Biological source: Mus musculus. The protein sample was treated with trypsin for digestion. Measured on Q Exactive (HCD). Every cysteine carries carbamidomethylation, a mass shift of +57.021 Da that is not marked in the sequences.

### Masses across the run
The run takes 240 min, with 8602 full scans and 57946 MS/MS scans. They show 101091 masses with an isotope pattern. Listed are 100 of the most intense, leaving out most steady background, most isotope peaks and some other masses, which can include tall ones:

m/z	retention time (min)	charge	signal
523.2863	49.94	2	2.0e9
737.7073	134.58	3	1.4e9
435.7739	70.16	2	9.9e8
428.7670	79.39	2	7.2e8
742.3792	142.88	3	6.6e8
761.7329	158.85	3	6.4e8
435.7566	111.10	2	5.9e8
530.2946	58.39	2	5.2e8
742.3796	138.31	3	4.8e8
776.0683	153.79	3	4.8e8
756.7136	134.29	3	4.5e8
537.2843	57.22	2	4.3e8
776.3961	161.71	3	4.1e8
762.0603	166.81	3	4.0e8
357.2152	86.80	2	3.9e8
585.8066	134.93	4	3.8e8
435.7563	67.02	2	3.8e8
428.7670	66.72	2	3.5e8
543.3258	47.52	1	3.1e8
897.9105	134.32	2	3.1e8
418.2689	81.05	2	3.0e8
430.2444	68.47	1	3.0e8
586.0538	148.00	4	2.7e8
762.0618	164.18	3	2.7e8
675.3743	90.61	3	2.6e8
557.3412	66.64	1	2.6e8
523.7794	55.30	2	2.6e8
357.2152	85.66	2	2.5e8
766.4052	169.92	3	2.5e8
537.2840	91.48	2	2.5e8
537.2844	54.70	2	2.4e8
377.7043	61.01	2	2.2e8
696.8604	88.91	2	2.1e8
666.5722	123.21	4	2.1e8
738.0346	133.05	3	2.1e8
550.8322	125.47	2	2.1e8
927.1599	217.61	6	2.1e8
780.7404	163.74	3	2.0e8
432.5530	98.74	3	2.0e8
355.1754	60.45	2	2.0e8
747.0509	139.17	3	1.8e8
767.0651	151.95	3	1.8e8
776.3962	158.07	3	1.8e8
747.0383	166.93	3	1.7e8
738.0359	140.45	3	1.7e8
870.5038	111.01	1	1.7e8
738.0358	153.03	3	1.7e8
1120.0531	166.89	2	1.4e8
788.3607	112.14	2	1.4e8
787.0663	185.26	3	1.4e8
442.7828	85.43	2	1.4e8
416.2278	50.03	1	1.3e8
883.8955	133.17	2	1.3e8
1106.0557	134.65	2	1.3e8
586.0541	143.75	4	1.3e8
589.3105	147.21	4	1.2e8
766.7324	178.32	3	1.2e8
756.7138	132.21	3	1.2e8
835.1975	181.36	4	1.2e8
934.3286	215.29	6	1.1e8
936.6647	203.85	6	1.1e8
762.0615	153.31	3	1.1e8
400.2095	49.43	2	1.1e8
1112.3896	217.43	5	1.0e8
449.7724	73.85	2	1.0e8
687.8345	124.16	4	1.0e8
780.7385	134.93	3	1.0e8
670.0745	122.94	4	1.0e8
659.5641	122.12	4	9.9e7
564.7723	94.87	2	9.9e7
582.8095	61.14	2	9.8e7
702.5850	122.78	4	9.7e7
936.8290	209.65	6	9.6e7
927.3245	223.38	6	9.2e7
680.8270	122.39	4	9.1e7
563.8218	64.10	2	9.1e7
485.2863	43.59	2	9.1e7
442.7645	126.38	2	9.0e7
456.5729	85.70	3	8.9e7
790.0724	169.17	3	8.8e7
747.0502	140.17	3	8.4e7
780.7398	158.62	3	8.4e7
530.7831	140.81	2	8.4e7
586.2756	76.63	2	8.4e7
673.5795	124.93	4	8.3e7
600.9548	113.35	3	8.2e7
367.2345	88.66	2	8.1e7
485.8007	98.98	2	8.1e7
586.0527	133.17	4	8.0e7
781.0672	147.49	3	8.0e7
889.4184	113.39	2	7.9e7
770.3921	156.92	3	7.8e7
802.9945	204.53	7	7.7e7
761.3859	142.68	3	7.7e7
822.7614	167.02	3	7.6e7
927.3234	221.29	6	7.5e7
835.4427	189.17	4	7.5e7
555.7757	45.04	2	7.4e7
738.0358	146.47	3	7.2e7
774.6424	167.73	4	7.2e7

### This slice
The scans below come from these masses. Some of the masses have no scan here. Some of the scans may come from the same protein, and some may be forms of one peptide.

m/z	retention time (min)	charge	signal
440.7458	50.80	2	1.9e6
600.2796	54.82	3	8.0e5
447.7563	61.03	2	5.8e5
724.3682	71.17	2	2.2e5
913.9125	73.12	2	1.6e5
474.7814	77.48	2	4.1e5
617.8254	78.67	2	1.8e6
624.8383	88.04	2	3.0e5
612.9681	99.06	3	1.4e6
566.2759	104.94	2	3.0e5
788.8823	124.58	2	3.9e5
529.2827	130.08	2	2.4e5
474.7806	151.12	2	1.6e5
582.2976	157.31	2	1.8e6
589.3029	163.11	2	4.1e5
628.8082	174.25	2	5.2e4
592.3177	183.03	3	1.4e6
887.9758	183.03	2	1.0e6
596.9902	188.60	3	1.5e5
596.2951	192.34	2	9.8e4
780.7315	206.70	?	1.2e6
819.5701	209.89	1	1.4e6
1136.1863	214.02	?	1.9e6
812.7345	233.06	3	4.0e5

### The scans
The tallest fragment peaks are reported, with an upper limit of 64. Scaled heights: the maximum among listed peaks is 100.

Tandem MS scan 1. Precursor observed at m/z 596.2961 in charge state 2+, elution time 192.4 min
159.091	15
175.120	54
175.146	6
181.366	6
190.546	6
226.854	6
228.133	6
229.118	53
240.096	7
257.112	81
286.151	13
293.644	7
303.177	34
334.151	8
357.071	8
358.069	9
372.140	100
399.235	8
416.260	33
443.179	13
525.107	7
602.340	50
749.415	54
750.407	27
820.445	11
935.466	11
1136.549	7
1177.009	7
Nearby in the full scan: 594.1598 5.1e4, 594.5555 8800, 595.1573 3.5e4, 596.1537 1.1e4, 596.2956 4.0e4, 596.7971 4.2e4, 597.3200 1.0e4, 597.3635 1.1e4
Ion assignments:
175.120	y1 +R
303.177	y2 +Q
416.260	y3 +L
602.340	y4 +W
749.415	y5 +F
820.445	y6 +A
935.466	y7 +D
257.112	b2 +(+27.99)-DI
372.140	b3 +D
443.179	b4 +A
286.151	y2-NH3
399.235	y3-NH3
229.118	a2
159.091	imm W
ID: (+27.99)-DIDAFWLQR (confidence 90%)

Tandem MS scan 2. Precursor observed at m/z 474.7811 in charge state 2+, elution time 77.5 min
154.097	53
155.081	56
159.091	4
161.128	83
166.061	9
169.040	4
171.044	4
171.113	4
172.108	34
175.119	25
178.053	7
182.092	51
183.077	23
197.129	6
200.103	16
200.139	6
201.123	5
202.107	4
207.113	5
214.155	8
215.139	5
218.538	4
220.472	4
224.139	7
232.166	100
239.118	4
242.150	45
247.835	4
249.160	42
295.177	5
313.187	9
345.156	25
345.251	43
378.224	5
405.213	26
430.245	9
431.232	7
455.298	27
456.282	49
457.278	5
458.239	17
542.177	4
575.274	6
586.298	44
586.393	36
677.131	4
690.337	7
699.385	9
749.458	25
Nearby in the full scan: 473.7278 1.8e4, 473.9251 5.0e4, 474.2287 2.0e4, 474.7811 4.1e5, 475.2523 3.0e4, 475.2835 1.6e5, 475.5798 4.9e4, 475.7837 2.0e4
Ion assignments: nothing assigned
ID: unidentified

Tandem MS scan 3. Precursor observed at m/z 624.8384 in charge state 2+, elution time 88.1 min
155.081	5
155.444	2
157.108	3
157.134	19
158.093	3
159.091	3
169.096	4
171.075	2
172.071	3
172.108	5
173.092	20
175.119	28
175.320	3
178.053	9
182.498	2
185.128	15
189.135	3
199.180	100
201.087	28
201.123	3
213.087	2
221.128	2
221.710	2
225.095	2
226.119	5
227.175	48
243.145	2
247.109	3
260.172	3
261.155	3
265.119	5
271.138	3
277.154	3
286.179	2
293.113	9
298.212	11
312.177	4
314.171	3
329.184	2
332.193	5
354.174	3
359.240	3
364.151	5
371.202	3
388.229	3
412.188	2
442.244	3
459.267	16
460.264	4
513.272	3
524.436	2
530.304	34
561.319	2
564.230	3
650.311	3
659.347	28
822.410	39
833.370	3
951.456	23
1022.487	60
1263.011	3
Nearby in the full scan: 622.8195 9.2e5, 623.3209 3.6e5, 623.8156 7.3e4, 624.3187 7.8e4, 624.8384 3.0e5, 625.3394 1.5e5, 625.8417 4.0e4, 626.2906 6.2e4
Ion assignments:
189.135	y1 +R(+14.02)
260.172	y2 +A
388.229	y3 +Q
459.267	y4 +A
530.304	y5 +A
659.347	y6 +E
822.410	y7 +Y
951.456	y8 +E
1022.487	y9 +A
227.175	b2 +LL
298.212	b3 +A
172.108	y1-NH3
243.145	y2-NH3
371.202	y3-NH3
442.244	y4-NH3
513.272	y5-NH3
199.180	a2
157.134	int(LA-CO)
173.092	int(AE-CO)
185.128	int(LA)
201.087	int(AE)
265.119	int(EY-CO)
271.138	int(AAQ)
293.113	int(EY)
314.171	int(LAE)
364.151	int(AEY)
ID: LLAEYEAAQAR(+14.02) (confidence 85%)

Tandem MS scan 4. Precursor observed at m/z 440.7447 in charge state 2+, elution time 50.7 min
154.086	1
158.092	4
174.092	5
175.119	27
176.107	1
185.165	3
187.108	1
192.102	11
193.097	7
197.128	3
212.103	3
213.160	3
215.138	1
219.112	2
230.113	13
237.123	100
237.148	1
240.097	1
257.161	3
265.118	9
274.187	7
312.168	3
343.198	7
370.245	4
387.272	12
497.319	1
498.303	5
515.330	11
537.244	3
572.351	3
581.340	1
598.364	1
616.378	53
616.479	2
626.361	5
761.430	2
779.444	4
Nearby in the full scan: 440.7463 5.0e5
Ion assignments:
175.119	y1 +R
274.187	y2 +V
387.272	y3 +L
515.330	y4 +Q
616.378	y5 +T
779.444	y6 +Y
265.118	b2 +TY
158.092	y1-NH3
257.161	y2-NH3
370.245	y3-NH3
497.319	y4-H2O
498.303	y4-NH3
598.364	y5-H2O
761.430	y6-H2O
237.123	a2
185.165	int(LV-CO)
212.103	int(TQ-H2O)
213.160	int(LV)
230.113	int(TQ)
343.198	int(TQL)
ID: TYTQLVR (confidence 90%)

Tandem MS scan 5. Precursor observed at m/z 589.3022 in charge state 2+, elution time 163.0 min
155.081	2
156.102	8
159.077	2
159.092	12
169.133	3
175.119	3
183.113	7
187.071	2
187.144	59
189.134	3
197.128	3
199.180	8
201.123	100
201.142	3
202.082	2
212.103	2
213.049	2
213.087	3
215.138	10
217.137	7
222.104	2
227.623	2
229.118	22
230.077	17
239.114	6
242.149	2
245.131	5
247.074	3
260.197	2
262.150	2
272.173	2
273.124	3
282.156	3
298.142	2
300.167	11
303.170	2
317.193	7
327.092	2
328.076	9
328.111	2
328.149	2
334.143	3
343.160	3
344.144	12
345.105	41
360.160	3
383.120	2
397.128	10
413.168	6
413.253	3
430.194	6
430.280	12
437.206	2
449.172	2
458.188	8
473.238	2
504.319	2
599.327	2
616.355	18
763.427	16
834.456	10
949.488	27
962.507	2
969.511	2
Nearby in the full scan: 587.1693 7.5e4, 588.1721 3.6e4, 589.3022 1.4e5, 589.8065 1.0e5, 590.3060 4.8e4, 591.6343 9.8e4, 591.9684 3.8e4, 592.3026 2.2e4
Ion assignments:
189.134	y1 +R(+14.02)
317.193	y2 +Q
430.280	y3 +L
616.355	y4 +W
763.427	y5 +F
834.456	y6 +A
949.488	y7 +D
229.118	b2 +DI
344.144	b3 +D
300.167	y2-NH3
413.253	y3-NH3
599.327	y4-NH3
201.123	a2
159.077	int(DA-CO)
187.071	int(DA)
242.149	int(LQ)
159.092	imm W
ID: DIDAFWLQR(+14.02) (confidence 90%)

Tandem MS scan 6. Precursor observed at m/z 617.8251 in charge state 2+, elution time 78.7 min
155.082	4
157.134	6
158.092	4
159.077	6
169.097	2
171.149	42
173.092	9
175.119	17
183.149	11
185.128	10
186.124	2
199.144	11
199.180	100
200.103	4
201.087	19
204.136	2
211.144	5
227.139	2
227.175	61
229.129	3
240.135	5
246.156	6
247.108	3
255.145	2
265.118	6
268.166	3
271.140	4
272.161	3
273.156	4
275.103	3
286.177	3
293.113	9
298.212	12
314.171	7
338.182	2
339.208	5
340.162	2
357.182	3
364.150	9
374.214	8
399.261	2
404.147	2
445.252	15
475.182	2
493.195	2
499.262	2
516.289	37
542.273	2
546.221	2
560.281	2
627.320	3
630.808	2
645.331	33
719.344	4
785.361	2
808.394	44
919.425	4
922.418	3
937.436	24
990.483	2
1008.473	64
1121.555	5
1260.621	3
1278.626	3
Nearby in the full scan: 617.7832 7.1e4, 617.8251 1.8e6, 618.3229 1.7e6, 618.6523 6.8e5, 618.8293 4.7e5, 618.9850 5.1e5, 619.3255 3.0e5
Against scan 3, this peptide measures about 14.03 Da lighter. Recurring here: scan 3's b2 and b3. Shifted by that mass: that scan's y5 to 516.289, y6 to 645.331, y7 to 808.394, y8 to 937.436, y9 to 1008.473.
Ion assignments:
175.119	y1 +R
246.156	y2 +A
374.214	y3 +Q
445.252	y4 +A
516.289	y5 +A
645.331	y6 +E
808.394	y7 +Y
937.436	y8 +E
1008.473	y9 +A
1121.555	y10 +L
227.175	b2 +LL
298.212	b3 +A
158.092	y1-NH3
229.129	y2-NH3
499.262	y5-NH3
627.320	y6-H2O
919.425	y8-H2O
199.180	a2
157.134	int(LA-CO)
173.092	int(AE-CO)
185.128	int(LA)
200.103	int(AQ)
201.087	int(AE)
265.118	int(EY-CO)
271.140	int(AAQ)
275.103	int(EY-H2O)
293.113	int(EY)
314.171	int(LAE)
364.150	int(AEY)
493.195	int(AEYE)
ID: LLAEYEAAQAR (confidence 99%)

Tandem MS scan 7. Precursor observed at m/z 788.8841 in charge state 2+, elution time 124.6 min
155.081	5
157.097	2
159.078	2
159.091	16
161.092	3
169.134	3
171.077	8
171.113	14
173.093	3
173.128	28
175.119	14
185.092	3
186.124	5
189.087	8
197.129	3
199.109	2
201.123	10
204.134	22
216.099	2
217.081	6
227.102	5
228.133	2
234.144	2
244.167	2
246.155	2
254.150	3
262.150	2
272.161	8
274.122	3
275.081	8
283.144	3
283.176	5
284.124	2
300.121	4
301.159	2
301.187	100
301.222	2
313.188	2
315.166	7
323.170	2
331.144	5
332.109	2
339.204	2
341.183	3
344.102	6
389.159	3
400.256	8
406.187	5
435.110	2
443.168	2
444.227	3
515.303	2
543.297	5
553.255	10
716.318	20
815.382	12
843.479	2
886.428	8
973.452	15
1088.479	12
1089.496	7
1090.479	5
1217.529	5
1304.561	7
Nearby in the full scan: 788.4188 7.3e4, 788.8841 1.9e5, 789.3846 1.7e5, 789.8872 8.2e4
Ion assignments:
204.134	y2 +GK
301.187	y3 +P
400.256	y4 +V
843.479	y8
201.123	b2 +SI
315.166	b3 +N
186.124	y2-H2O
283.176	y3-H2O
173.128	a2
254.150	int(VPG)
331.144	int(GLC)
435.110	int(NCC)
444.227	int(GLCL)
ID: SINCCVGLCLVPGK (confidence 90%)

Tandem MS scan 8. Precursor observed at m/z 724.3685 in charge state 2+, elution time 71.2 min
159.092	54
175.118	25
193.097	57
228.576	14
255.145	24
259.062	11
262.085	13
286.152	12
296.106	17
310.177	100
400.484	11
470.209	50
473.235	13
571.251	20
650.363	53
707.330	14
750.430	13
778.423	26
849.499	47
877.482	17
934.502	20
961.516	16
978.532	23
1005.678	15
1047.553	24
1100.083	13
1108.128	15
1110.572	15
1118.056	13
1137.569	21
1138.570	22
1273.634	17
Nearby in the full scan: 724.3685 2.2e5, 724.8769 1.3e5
Ion assignments:
310.177	y2 +YK
470.209	y3 +C
571.251	y4 +T
1137.569	y9
650.363	b6
778.423	b7 +Q
877.482	b8 +V
978.532	b9 +T
1138.570	b10 +C
961.516	b9-NH3
750.430	a7
849.499	a8
1110.572	a10
262.085	int(TC)
ID: GPRPLEQVTCYK (confidence 90%)

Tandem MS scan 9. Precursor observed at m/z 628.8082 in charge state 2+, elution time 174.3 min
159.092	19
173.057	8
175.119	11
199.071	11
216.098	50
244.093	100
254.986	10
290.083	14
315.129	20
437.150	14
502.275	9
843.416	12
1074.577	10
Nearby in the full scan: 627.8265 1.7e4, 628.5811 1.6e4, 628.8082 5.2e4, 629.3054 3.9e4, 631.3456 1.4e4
Ion assignments:
843.416	y6
173.057	b2 +(+27.99)-SG
244.093	b3 +A
315.129	b4 +A
216.098	a3
290.083	int(CE)
437.150	int(CEF)
ID: (+27.99)-SGAAVCEFFLK (confidence 35%)

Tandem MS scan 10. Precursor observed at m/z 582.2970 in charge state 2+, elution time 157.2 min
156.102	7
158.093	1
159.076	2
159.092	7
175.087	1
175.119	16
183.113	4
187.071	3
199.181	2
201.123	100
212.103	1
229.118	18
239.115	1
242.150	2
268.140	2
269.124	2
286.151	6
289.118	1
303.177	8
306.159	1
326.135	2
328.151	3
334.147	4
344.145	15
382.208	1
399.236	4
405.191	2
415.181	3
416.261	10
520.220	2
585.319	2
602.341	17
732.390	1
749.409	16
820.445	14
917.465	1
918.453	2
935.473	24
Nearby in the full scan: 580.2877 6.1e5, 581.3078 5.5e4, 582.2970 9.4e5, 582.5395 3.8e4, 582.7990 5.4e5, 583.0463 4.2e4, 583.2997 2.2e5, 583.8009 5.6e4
Relative to scan 5, this peptide measures about 14.01 Da lighter. Recurring here: that scan's b2 and b3. Shifted by that mass: that scan's y1 to 175.119, y2 to 303.177, y3 to 416.261, y4 to 602.341, y5 to 749.409.
Ion assignments:
175.119	y1 +R
303.177	y2 +Q
416.261	y3 +L
602.341	y4 +W
749.409	y5 +F
820.445	y6 +A
935.473	y7 +D
229.118	b2 +DI
344.145	b3 +D
415.181	b4 +A
158.093	y1-NH3
286.151	y2-NH3
399.236	y3-NH3
585.319	y4-NH3
917.465	y7-H2O
918.453	y7-NH3
326.135	b3-H2O
201.123	a2
159.076	int(DA-CO)
187.071	int(DA)
242.150	int(LQ)
405.191	int(AFW)
520.220	int(DAFW)
159.092	imm W
ID: DIDAFWLQR (confidence 99%)

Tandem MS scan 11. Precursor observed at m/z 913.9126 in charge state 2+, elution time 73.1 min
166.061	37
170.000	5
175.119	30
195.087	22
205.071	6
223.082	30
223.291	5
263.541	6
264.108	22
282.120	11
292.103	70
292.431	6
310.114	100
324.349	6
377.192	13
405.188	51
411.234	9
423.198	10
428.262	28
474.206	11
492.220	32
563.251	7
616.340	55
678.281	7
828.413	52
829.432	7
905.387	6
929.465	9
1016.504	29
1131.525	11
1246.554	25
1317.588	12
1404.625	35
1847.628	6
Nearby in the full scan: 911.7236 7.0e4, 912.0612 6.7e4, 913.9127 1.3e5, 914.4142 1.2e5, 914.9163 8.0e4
Ion assignments:
175.119	y1 +R
428.262	y4 +PGV
616.340	y6 +TS
828.413	y8 +PD
929.465	y9 +T
1016.504	y10 +S
1131.525	y11 +D
1246.554	y12 +D
1317.588	y13 +A
1404.625	y14 +S
166.061	b1 +(+27.99)-H
223.082	b2 +G
310.114	b3 +S
423.198	b4 +L
411.234	y4-NH3
205.071	b2-H2O
292.103	b3-H2O
405.188	b4-H2O
492.220	b5-H2O
563.251	b6-H2O
678.281	b7-H2O
195.087	a2
282.120	a3
905.387	parent-NH3^2
ID: (+27.99)-HGSLSADDSTPDTSPGVR (confidence 90%)

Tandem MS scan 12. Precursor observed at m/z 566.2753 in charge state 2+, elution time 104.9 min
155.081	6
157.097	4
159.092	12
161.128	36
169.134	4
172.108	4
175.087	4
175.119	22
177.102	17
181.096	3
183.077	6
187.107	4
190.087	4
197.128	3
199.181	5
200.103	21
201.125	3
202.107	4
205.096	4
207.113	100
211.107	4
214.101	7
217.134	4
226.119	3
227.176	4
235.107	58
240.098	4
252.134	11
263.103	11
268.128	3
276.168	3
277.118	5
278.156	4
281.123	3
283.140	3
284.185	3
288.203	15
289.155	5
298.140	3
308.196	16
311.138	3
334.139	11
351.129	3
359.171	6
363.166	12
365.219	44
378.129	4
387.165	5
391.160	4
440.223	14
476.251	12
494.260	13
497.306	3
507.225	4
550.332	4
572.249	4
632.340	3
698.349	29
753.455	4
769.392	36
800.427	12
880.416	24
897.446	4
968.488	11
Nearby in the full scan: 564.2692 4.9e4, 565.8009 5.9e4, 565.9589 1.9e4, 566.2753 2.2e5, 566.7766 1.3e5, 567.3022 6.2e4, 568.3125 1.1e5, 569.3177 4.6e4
Ion assignments: nothing assigned
ID: unidentified

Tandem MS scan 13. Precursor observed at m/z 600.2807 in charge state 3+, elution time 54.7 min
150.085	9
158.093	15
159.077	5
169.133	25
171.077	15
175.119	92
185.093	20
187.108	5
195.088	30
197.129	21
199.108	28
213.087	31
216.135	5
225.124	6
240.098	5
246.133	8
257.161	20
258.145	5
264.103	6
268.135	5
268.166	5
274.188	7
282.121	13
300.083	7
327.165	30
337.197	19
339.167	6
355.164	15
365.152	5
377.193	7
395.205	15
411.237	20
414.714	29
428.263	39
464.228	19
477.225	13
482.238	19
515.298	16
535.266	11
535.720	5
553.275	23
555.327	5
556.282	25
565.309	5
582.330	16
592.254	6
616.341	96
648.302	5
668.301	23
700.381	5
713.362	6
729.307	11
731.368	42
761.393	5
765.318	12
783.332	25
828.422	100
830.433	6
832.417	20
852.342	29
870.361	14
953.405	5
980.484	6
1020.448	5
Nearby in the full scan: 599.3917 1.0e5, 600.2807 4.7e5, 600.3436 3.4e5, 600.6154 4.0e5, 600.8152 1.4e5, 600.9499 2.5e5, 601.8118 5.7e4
Relative to scan 11, the neutral mass is about 27.99 Da lighter. Recurring here: scan 11's y1, y4, y6 and y8. Shifted by that mass: scan 11's b2 to 195.088, b3 to 282.121, b4 to 395.205.
Ion assignments:
175.119	y1 +R
274.188	y2 +V
428.263	y4 +PG
515.298	y5 +S
616.341	y6 +T
731.368	y7 +D
828.422	y8 +P
414.714	y8^2
195.088	b2 +HG
282.121	b3 +S
395.205	b4 +L
482.238	b5 +S
553.275	b6 +A
668.301	b7 +D
783.332	b8 +D
870.361	b9 +S
592.254	b12^2 +TPD
158.093	y1-NH3
257.161	y2-NH3
411.237	y4-NH3
713.362	y7-H2O
377.193	b4-H2O
464.228	b5-H2O
535.266	b6-H2O
268.135	b6-H2O^2
765.318	b8-H2O
852.342	b9-H2O
953.405	b10-H2O
159.077	int(SA)
185.093	int(SP)
199.108	int(TP)
213.087	int(PD)
258.145	int(GSL)
ID: HGSLSADDSTPDTSPGVR (confidence 99%)

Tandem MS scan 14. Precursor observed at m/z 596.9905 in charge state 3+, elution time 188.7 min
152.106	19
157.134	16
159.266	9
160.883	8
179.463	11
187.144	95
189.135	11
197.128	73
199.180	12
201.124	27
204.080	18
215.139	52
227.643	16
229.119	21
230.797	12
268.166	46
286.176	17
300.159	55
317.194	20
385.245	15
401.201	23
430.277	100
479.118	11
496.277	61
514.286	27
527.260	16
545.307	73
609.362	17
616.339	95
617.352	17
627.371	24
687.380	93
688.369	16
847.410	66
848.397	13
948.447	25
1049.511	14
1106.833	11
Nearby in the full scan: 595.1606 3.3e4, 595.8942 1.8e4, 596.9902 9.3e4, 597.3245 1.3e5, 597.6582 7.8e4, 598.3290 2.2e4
Ion assignments:
189.135	y1 +R(+14.02)
317.194	y2 +Q
430.277	y3 +I
545.307	y4 +D
616.339	y5 +A
687.380	y6 +A
847.410	y7 +C
948.447	y8 +T
1049.511	y9 +T
215.139	b2 +LT
286.176	b3 +A
514.286	b5 +ID
627.371	b6 +I
300.159	y5-NH3^2
197.128	b2-H2O
268.166	b3-H2O
496.277	b5-H2O
609.362	b6-H2O
187.144	a2
201.124	int(ID-CO)
229.119	int(ID)
401.201	int(TAID)
ID: LTAIDILTTCAADIQR(+14.02) (confidence 90%)

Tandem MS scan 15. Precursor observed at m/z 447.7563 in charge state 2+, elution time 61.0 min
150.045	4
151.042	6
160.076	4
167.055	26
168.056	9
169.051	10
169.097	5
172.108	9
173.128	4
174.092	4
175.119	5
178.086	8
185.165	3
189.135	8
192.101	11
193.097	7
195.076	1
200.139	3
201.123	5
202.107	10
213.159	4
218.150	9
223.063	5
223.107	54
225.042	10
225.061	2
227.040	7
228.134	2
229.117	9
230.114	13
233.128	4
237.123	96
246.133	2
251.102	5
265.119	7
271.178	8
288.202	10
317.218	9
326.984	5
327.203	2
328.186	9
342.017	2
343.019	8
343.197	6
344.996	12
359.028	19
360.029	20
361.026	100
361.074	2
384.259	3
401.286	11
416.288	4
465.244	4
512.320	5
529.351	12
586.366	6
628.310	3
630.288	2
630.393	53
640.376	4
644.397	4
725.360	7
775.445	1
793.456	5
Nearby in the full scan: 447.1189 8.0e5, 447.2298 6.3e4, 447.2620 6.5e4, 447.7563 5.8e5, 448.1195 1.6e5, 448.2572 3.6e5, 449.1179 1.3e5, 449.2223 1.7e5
Against scan 4, the neutral mass is about 14.02 Da heavier. Shared peaks include that scan's b2. Moved by the same mass: scan 4's y2 to 288.202, y3 to 401.286, y4 to 529.351, y5 to 630.393, y6 to 793.456.
Ion assignments:
189.135	y1 +R(+14.02)
288.202	y2 +V
401.286	y3 +L
529.351	y4 +Q
630.393	y5 +T
793.456	y6 +Y
265.119	b2 +TY
172.108	y1-NH3
271.178	y2-NH3
384.259	y3-NH3
512.320	y4-NH3
775.445	y6-H2O
237.123	a2
343.197	int(TQL)
ID: TYTQLVR(+14.02) (confidence 90%)

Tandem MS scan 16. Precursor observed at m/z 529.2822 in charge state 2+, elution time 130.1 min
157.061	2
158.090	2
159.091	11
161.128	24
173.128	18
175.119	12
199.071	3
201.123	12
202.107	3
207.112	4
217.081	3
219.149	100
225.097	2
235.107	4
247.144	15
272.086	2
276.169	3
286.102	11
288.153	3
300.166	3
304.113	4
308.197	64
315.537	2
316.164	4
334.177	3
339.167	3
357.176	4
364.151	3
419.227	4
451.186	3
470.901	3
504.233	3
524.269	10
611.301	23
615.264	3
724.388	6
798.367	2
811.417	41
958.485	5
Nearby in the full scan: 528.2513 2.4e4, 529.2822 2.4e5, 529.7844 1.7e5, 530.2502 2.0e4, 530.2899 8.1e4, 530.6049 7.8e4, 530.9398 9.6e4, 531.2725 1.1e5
Ion assignments: nothing assigned
ID: no peptide assigned

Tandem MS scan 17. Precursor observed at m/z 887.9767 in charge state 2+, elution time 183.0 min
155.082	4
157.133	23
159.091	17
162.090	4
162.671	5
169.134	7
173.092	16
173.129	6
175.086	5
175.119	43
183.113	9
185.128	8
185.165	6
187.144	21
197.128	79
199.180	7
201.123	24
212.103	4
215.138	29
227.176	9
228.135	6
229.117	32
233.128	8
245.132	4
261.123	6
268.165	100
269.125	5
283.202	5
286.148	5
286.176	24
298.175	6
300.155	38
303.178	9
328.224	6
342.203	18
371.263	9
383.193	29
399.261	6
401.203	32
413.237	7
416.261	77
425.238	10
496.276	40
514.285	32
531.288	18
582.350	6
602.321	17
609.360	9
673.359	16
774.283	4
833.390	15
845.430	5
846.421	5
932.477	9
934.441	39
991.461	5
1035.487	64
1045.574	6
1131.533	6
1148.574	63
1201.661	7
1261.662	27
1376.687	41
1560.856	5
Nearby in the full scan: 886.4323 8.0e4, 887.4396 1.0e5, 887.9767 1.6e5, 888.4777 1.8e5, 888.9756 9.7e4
Against scan 14, this peptide measures about 14.01 Da lighter. The peaks in common include scan 14's b2, b3 and b5. Shifted by that mass: that scan's y1 to 175.119, y2 to 303.178, y3 to 416.261, y4 to 531.288, y5 to 602.321.
Ion assignments:
175.119	y1 +R
303.178	y2 +Q
416.261	y3 +I
531.288	y4 +D
602.321	y5 +A
673.359	y6 +A
833.390	y7 +C
934.441	y8 +T
1035.487	y9 +T
1148.574	y10 +L
1261.662	y11 +I
1376.687	y12 +D
215.138	b2 +LT
286.176	b3 +A
399.261	b4 +I
514.285	b5 +D
286.148	y2-NH3
1131.533	y10-NH3
197.128	b2-H2O
268.165	b3-H2O
496.276	b5-H2O
609.360	b6-H2O
187.144	a2
371.263	a4
155.082	int(TA-H2O)
157.133	int(AI-CO)
173.092	int(TA)
185.128	int(AI)
199.180	int(IL-CO)
201.123	int(ID-CO)
227.176	int(IL)
229.117	int(ID)
300.155	int(AID)
328.224	int(ILT)
342.203	int(IDI)
401.203	int(TAID)
413.237	int(AIDI)
ID: LTAIDILTTCAADIQR (confidence 99%)

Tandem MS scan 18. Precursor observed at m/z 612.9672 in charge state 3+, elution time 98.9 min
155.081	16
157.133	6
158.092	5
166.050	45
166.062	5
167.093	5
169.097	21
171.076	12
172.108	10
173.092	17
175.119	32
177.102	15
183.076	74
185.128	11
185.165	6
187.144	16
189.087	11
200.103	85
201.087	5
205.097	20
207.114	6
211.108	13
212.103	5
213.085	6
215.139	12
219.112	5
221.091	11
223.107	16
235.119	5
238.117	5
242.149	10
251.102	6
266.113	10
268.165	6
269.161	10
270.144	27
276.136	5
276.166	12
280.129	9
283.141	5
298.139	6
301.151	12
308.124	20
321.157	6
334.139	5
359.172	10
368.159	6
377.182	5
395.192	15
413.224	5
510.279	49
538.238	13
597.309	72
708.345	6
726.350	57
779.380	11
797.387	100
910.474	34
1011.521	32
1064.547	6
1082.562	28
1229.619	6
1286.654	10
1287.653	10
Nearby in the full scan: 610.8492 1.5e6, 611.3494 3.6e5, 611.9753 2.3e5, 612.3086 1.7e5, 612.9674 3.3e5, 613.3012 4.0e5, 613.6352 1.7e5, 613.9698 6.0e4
Ion assignments:
175.119	y1 +R
276.166	y2 +T
413.224	y3 +H
207.114	y3^2
510.279	y4 +P
597.309	y5 +S
726.350	y6 +E
797.387	y7 +A
910.474	y8 +L
1011.521	y9 +T
1082.562	y10 +A
1229.619	y11 +F
1286.654	y12 +G
200.103	b2 +AQ
301.151	b3 +T
158.092	y1-NH3
708.345	y6-H2O
779.380	y7-H2O
1064.547	y10-H2O
183.076	b2-NH3
283.141	b3-H2O
172.108	a2
155.081	int(AT-H2O)
157.133	int(LA-CO)
171.076	int(TS-H2O)
173.092	int(AT)
177.102	int(GF-CO)
185.128	int(LA)
187.144	int(TL-CO)
189.087	int(TS)
201.087	int(AE)
205.097	int(GF)
215.139	int(TL)
219.112	int(FA)
221.091	int(YG)
223.107	int(SY-CO)
235.119	int(PH)
251.102	int(SY)
276.136	int(GFA)
308.124	int(SYG)
368.159	int(YGF)
377.182	int(GFAT)
1287.653	y12 M+1
ID: AQTSYGFATLAESPHTR (confidence 99%)

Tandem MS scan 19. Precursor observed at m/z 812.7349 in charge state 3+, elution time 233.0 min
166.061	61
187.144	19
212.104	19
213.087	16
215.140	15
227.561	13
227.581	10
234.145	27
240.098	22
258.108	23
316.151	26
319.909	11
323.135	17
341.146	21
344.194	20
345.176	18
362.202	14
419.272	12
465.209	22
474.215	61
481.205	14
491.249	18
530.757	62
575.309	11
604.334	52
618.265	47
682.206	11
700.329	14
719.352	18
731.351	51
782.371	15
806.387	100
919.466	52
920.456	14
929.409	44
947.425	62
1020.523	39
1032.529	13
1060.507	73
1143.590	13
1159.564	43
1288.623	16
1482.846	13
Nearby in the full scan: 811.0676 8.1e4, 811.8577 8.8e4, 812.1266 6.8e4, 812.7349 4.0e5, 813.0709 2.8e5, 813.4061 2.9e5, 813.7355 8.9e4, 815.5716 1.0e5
Ion assignments:
234.145	y2 +SK
362.202	y3 +Q
491.249	y4 +E
604.334	y5 +L
719.352	y6 +D
806.387	y7 +S
919.466	y8 +L
1020.523	y9 +T
166.061	b1 +(+27.99)-H
481.205	b4 +LSD
618.265	b5 +H
731.351	b6 +L
947.425	b8 +SE
474.215	b8^2
1060.507	b9 +L
530.757	b9^2
1159.564	b10 +V
1288.623	b11 +E
344.194	y3-H2O
345.176	y3-NH3
929.409	b8-H2O
465.209	b8-H2O^2
700.329	b12-NH3^2
187.144	int(TL-CO)
215.140	int(TL)
240.098	int(EQ-H2O)
258.108	int(EQ)
316.151	int(LSD)
ID: (+27.99)-HLSDHLSELVEQTLSDLEQSK (confidence 90%)

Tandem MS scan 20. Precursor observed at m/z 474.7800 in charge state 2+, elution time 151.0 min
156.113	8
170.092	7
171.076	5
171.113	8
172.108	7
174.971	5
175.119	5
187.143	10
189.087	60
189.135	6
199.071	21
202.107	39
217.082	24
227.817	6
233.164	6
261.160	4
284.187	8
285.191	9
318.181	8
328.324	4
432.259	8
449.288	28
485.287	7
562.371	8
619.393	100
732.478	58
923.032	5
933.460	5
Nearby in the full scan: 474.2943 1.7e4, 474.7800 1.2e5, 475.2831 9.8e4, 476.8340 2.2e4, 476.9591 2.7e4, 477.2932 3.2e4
Ion assignments:
189.135	y1 +R(+14.02)
449.288	y3 +FL
562.371	y4 +L
619.393	y5 +G
732.478	y6 +L
217.082	b2 +DT
172.108	y1-NH3
285.191	y2-NH3
432.259	y3-NH3
199.071	b2-H2O
189.087	a2
171.113	int(LG)
233.164	int(LF-CO)
261.160	int(LF)
318.181	int(GLF)
ID: DTLGLFLR(+14.02) (confidence 90%)

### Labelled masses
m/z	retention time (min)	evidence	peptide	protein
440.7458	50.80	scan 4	TYTQLVR	Snrnp200
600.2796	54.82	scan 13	HGSLSADDSTPDTSPGVR	C2cd4c
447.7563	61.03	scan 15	TYTQLVR(+14.02)	Snrnp200
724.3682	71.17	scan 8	GPRPLEQVTCYK	Cpsf4
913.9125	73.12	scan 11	(+27.99)-HGSLSADDSTPDTSPGVR	C2cd4c
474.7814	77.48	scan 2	no label	-
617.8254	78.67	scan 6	LLAEYEAAQAR	C2cd4c
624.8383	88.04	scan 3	LLAEYEAAQAR(+14.02)	C2cd4c
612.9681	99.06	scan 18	AQTSYGFATLAESPHTR	C2cd4c
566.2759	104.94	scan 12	no label	-
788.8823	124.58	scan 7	SINCCVGLCLVPGK	C2cd4c
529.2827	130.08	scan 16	no label	-
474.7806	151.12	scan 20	DTLGLFLR(+14.02)	Snrnp200
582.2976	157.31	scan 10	DIDAFWLQR	Snrnp200
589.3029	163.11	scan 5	DIDAFWLQR(+14.02)	Snrnp200
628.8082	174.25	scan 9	(+27.99)-SGAAVCEFFLK (only a guess)	Cpsf4, if the peptide is right
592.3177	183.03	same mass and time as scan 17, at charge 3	LTAIDILTTCAADIQR	Snrnp200
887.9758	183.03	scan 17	LTAIDILTTCAADIQR	Snrnp200
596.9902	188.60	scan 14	LTAIDILTTCAADIQR(+14.02)	Snrnp200
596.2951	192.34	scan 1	(+27.99)-DIDAFWLQR	Snrnp200
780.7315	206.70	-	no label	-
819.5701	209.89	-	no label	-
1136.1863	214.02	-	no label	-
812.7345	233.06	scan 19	(+27.99)-HLSDHLSELVEQTLSDLEQSK	Snrnp200

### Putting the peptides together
- Scans 1, 4, 5, 10, 14, 15, 17, 19 and 20: 5 peptides of U5 small nuclear ribonucleoprotein 200 kDa helicase (Snrnp200, Q6P4T2). These scans cover residues 262-270, 604-610, 746-753, 1571-1586 and 1780-1800 of its 2136 residues.
- Scans 3, 6, 7, 11, 13 and 18: 4 peptides of C2 calcium-dependent domain-containing protein 4C (C2cd4c, Q5HZI2). These scans cover residues 141-157, 257-274, 309-319 and 339-352 of its 419 residues.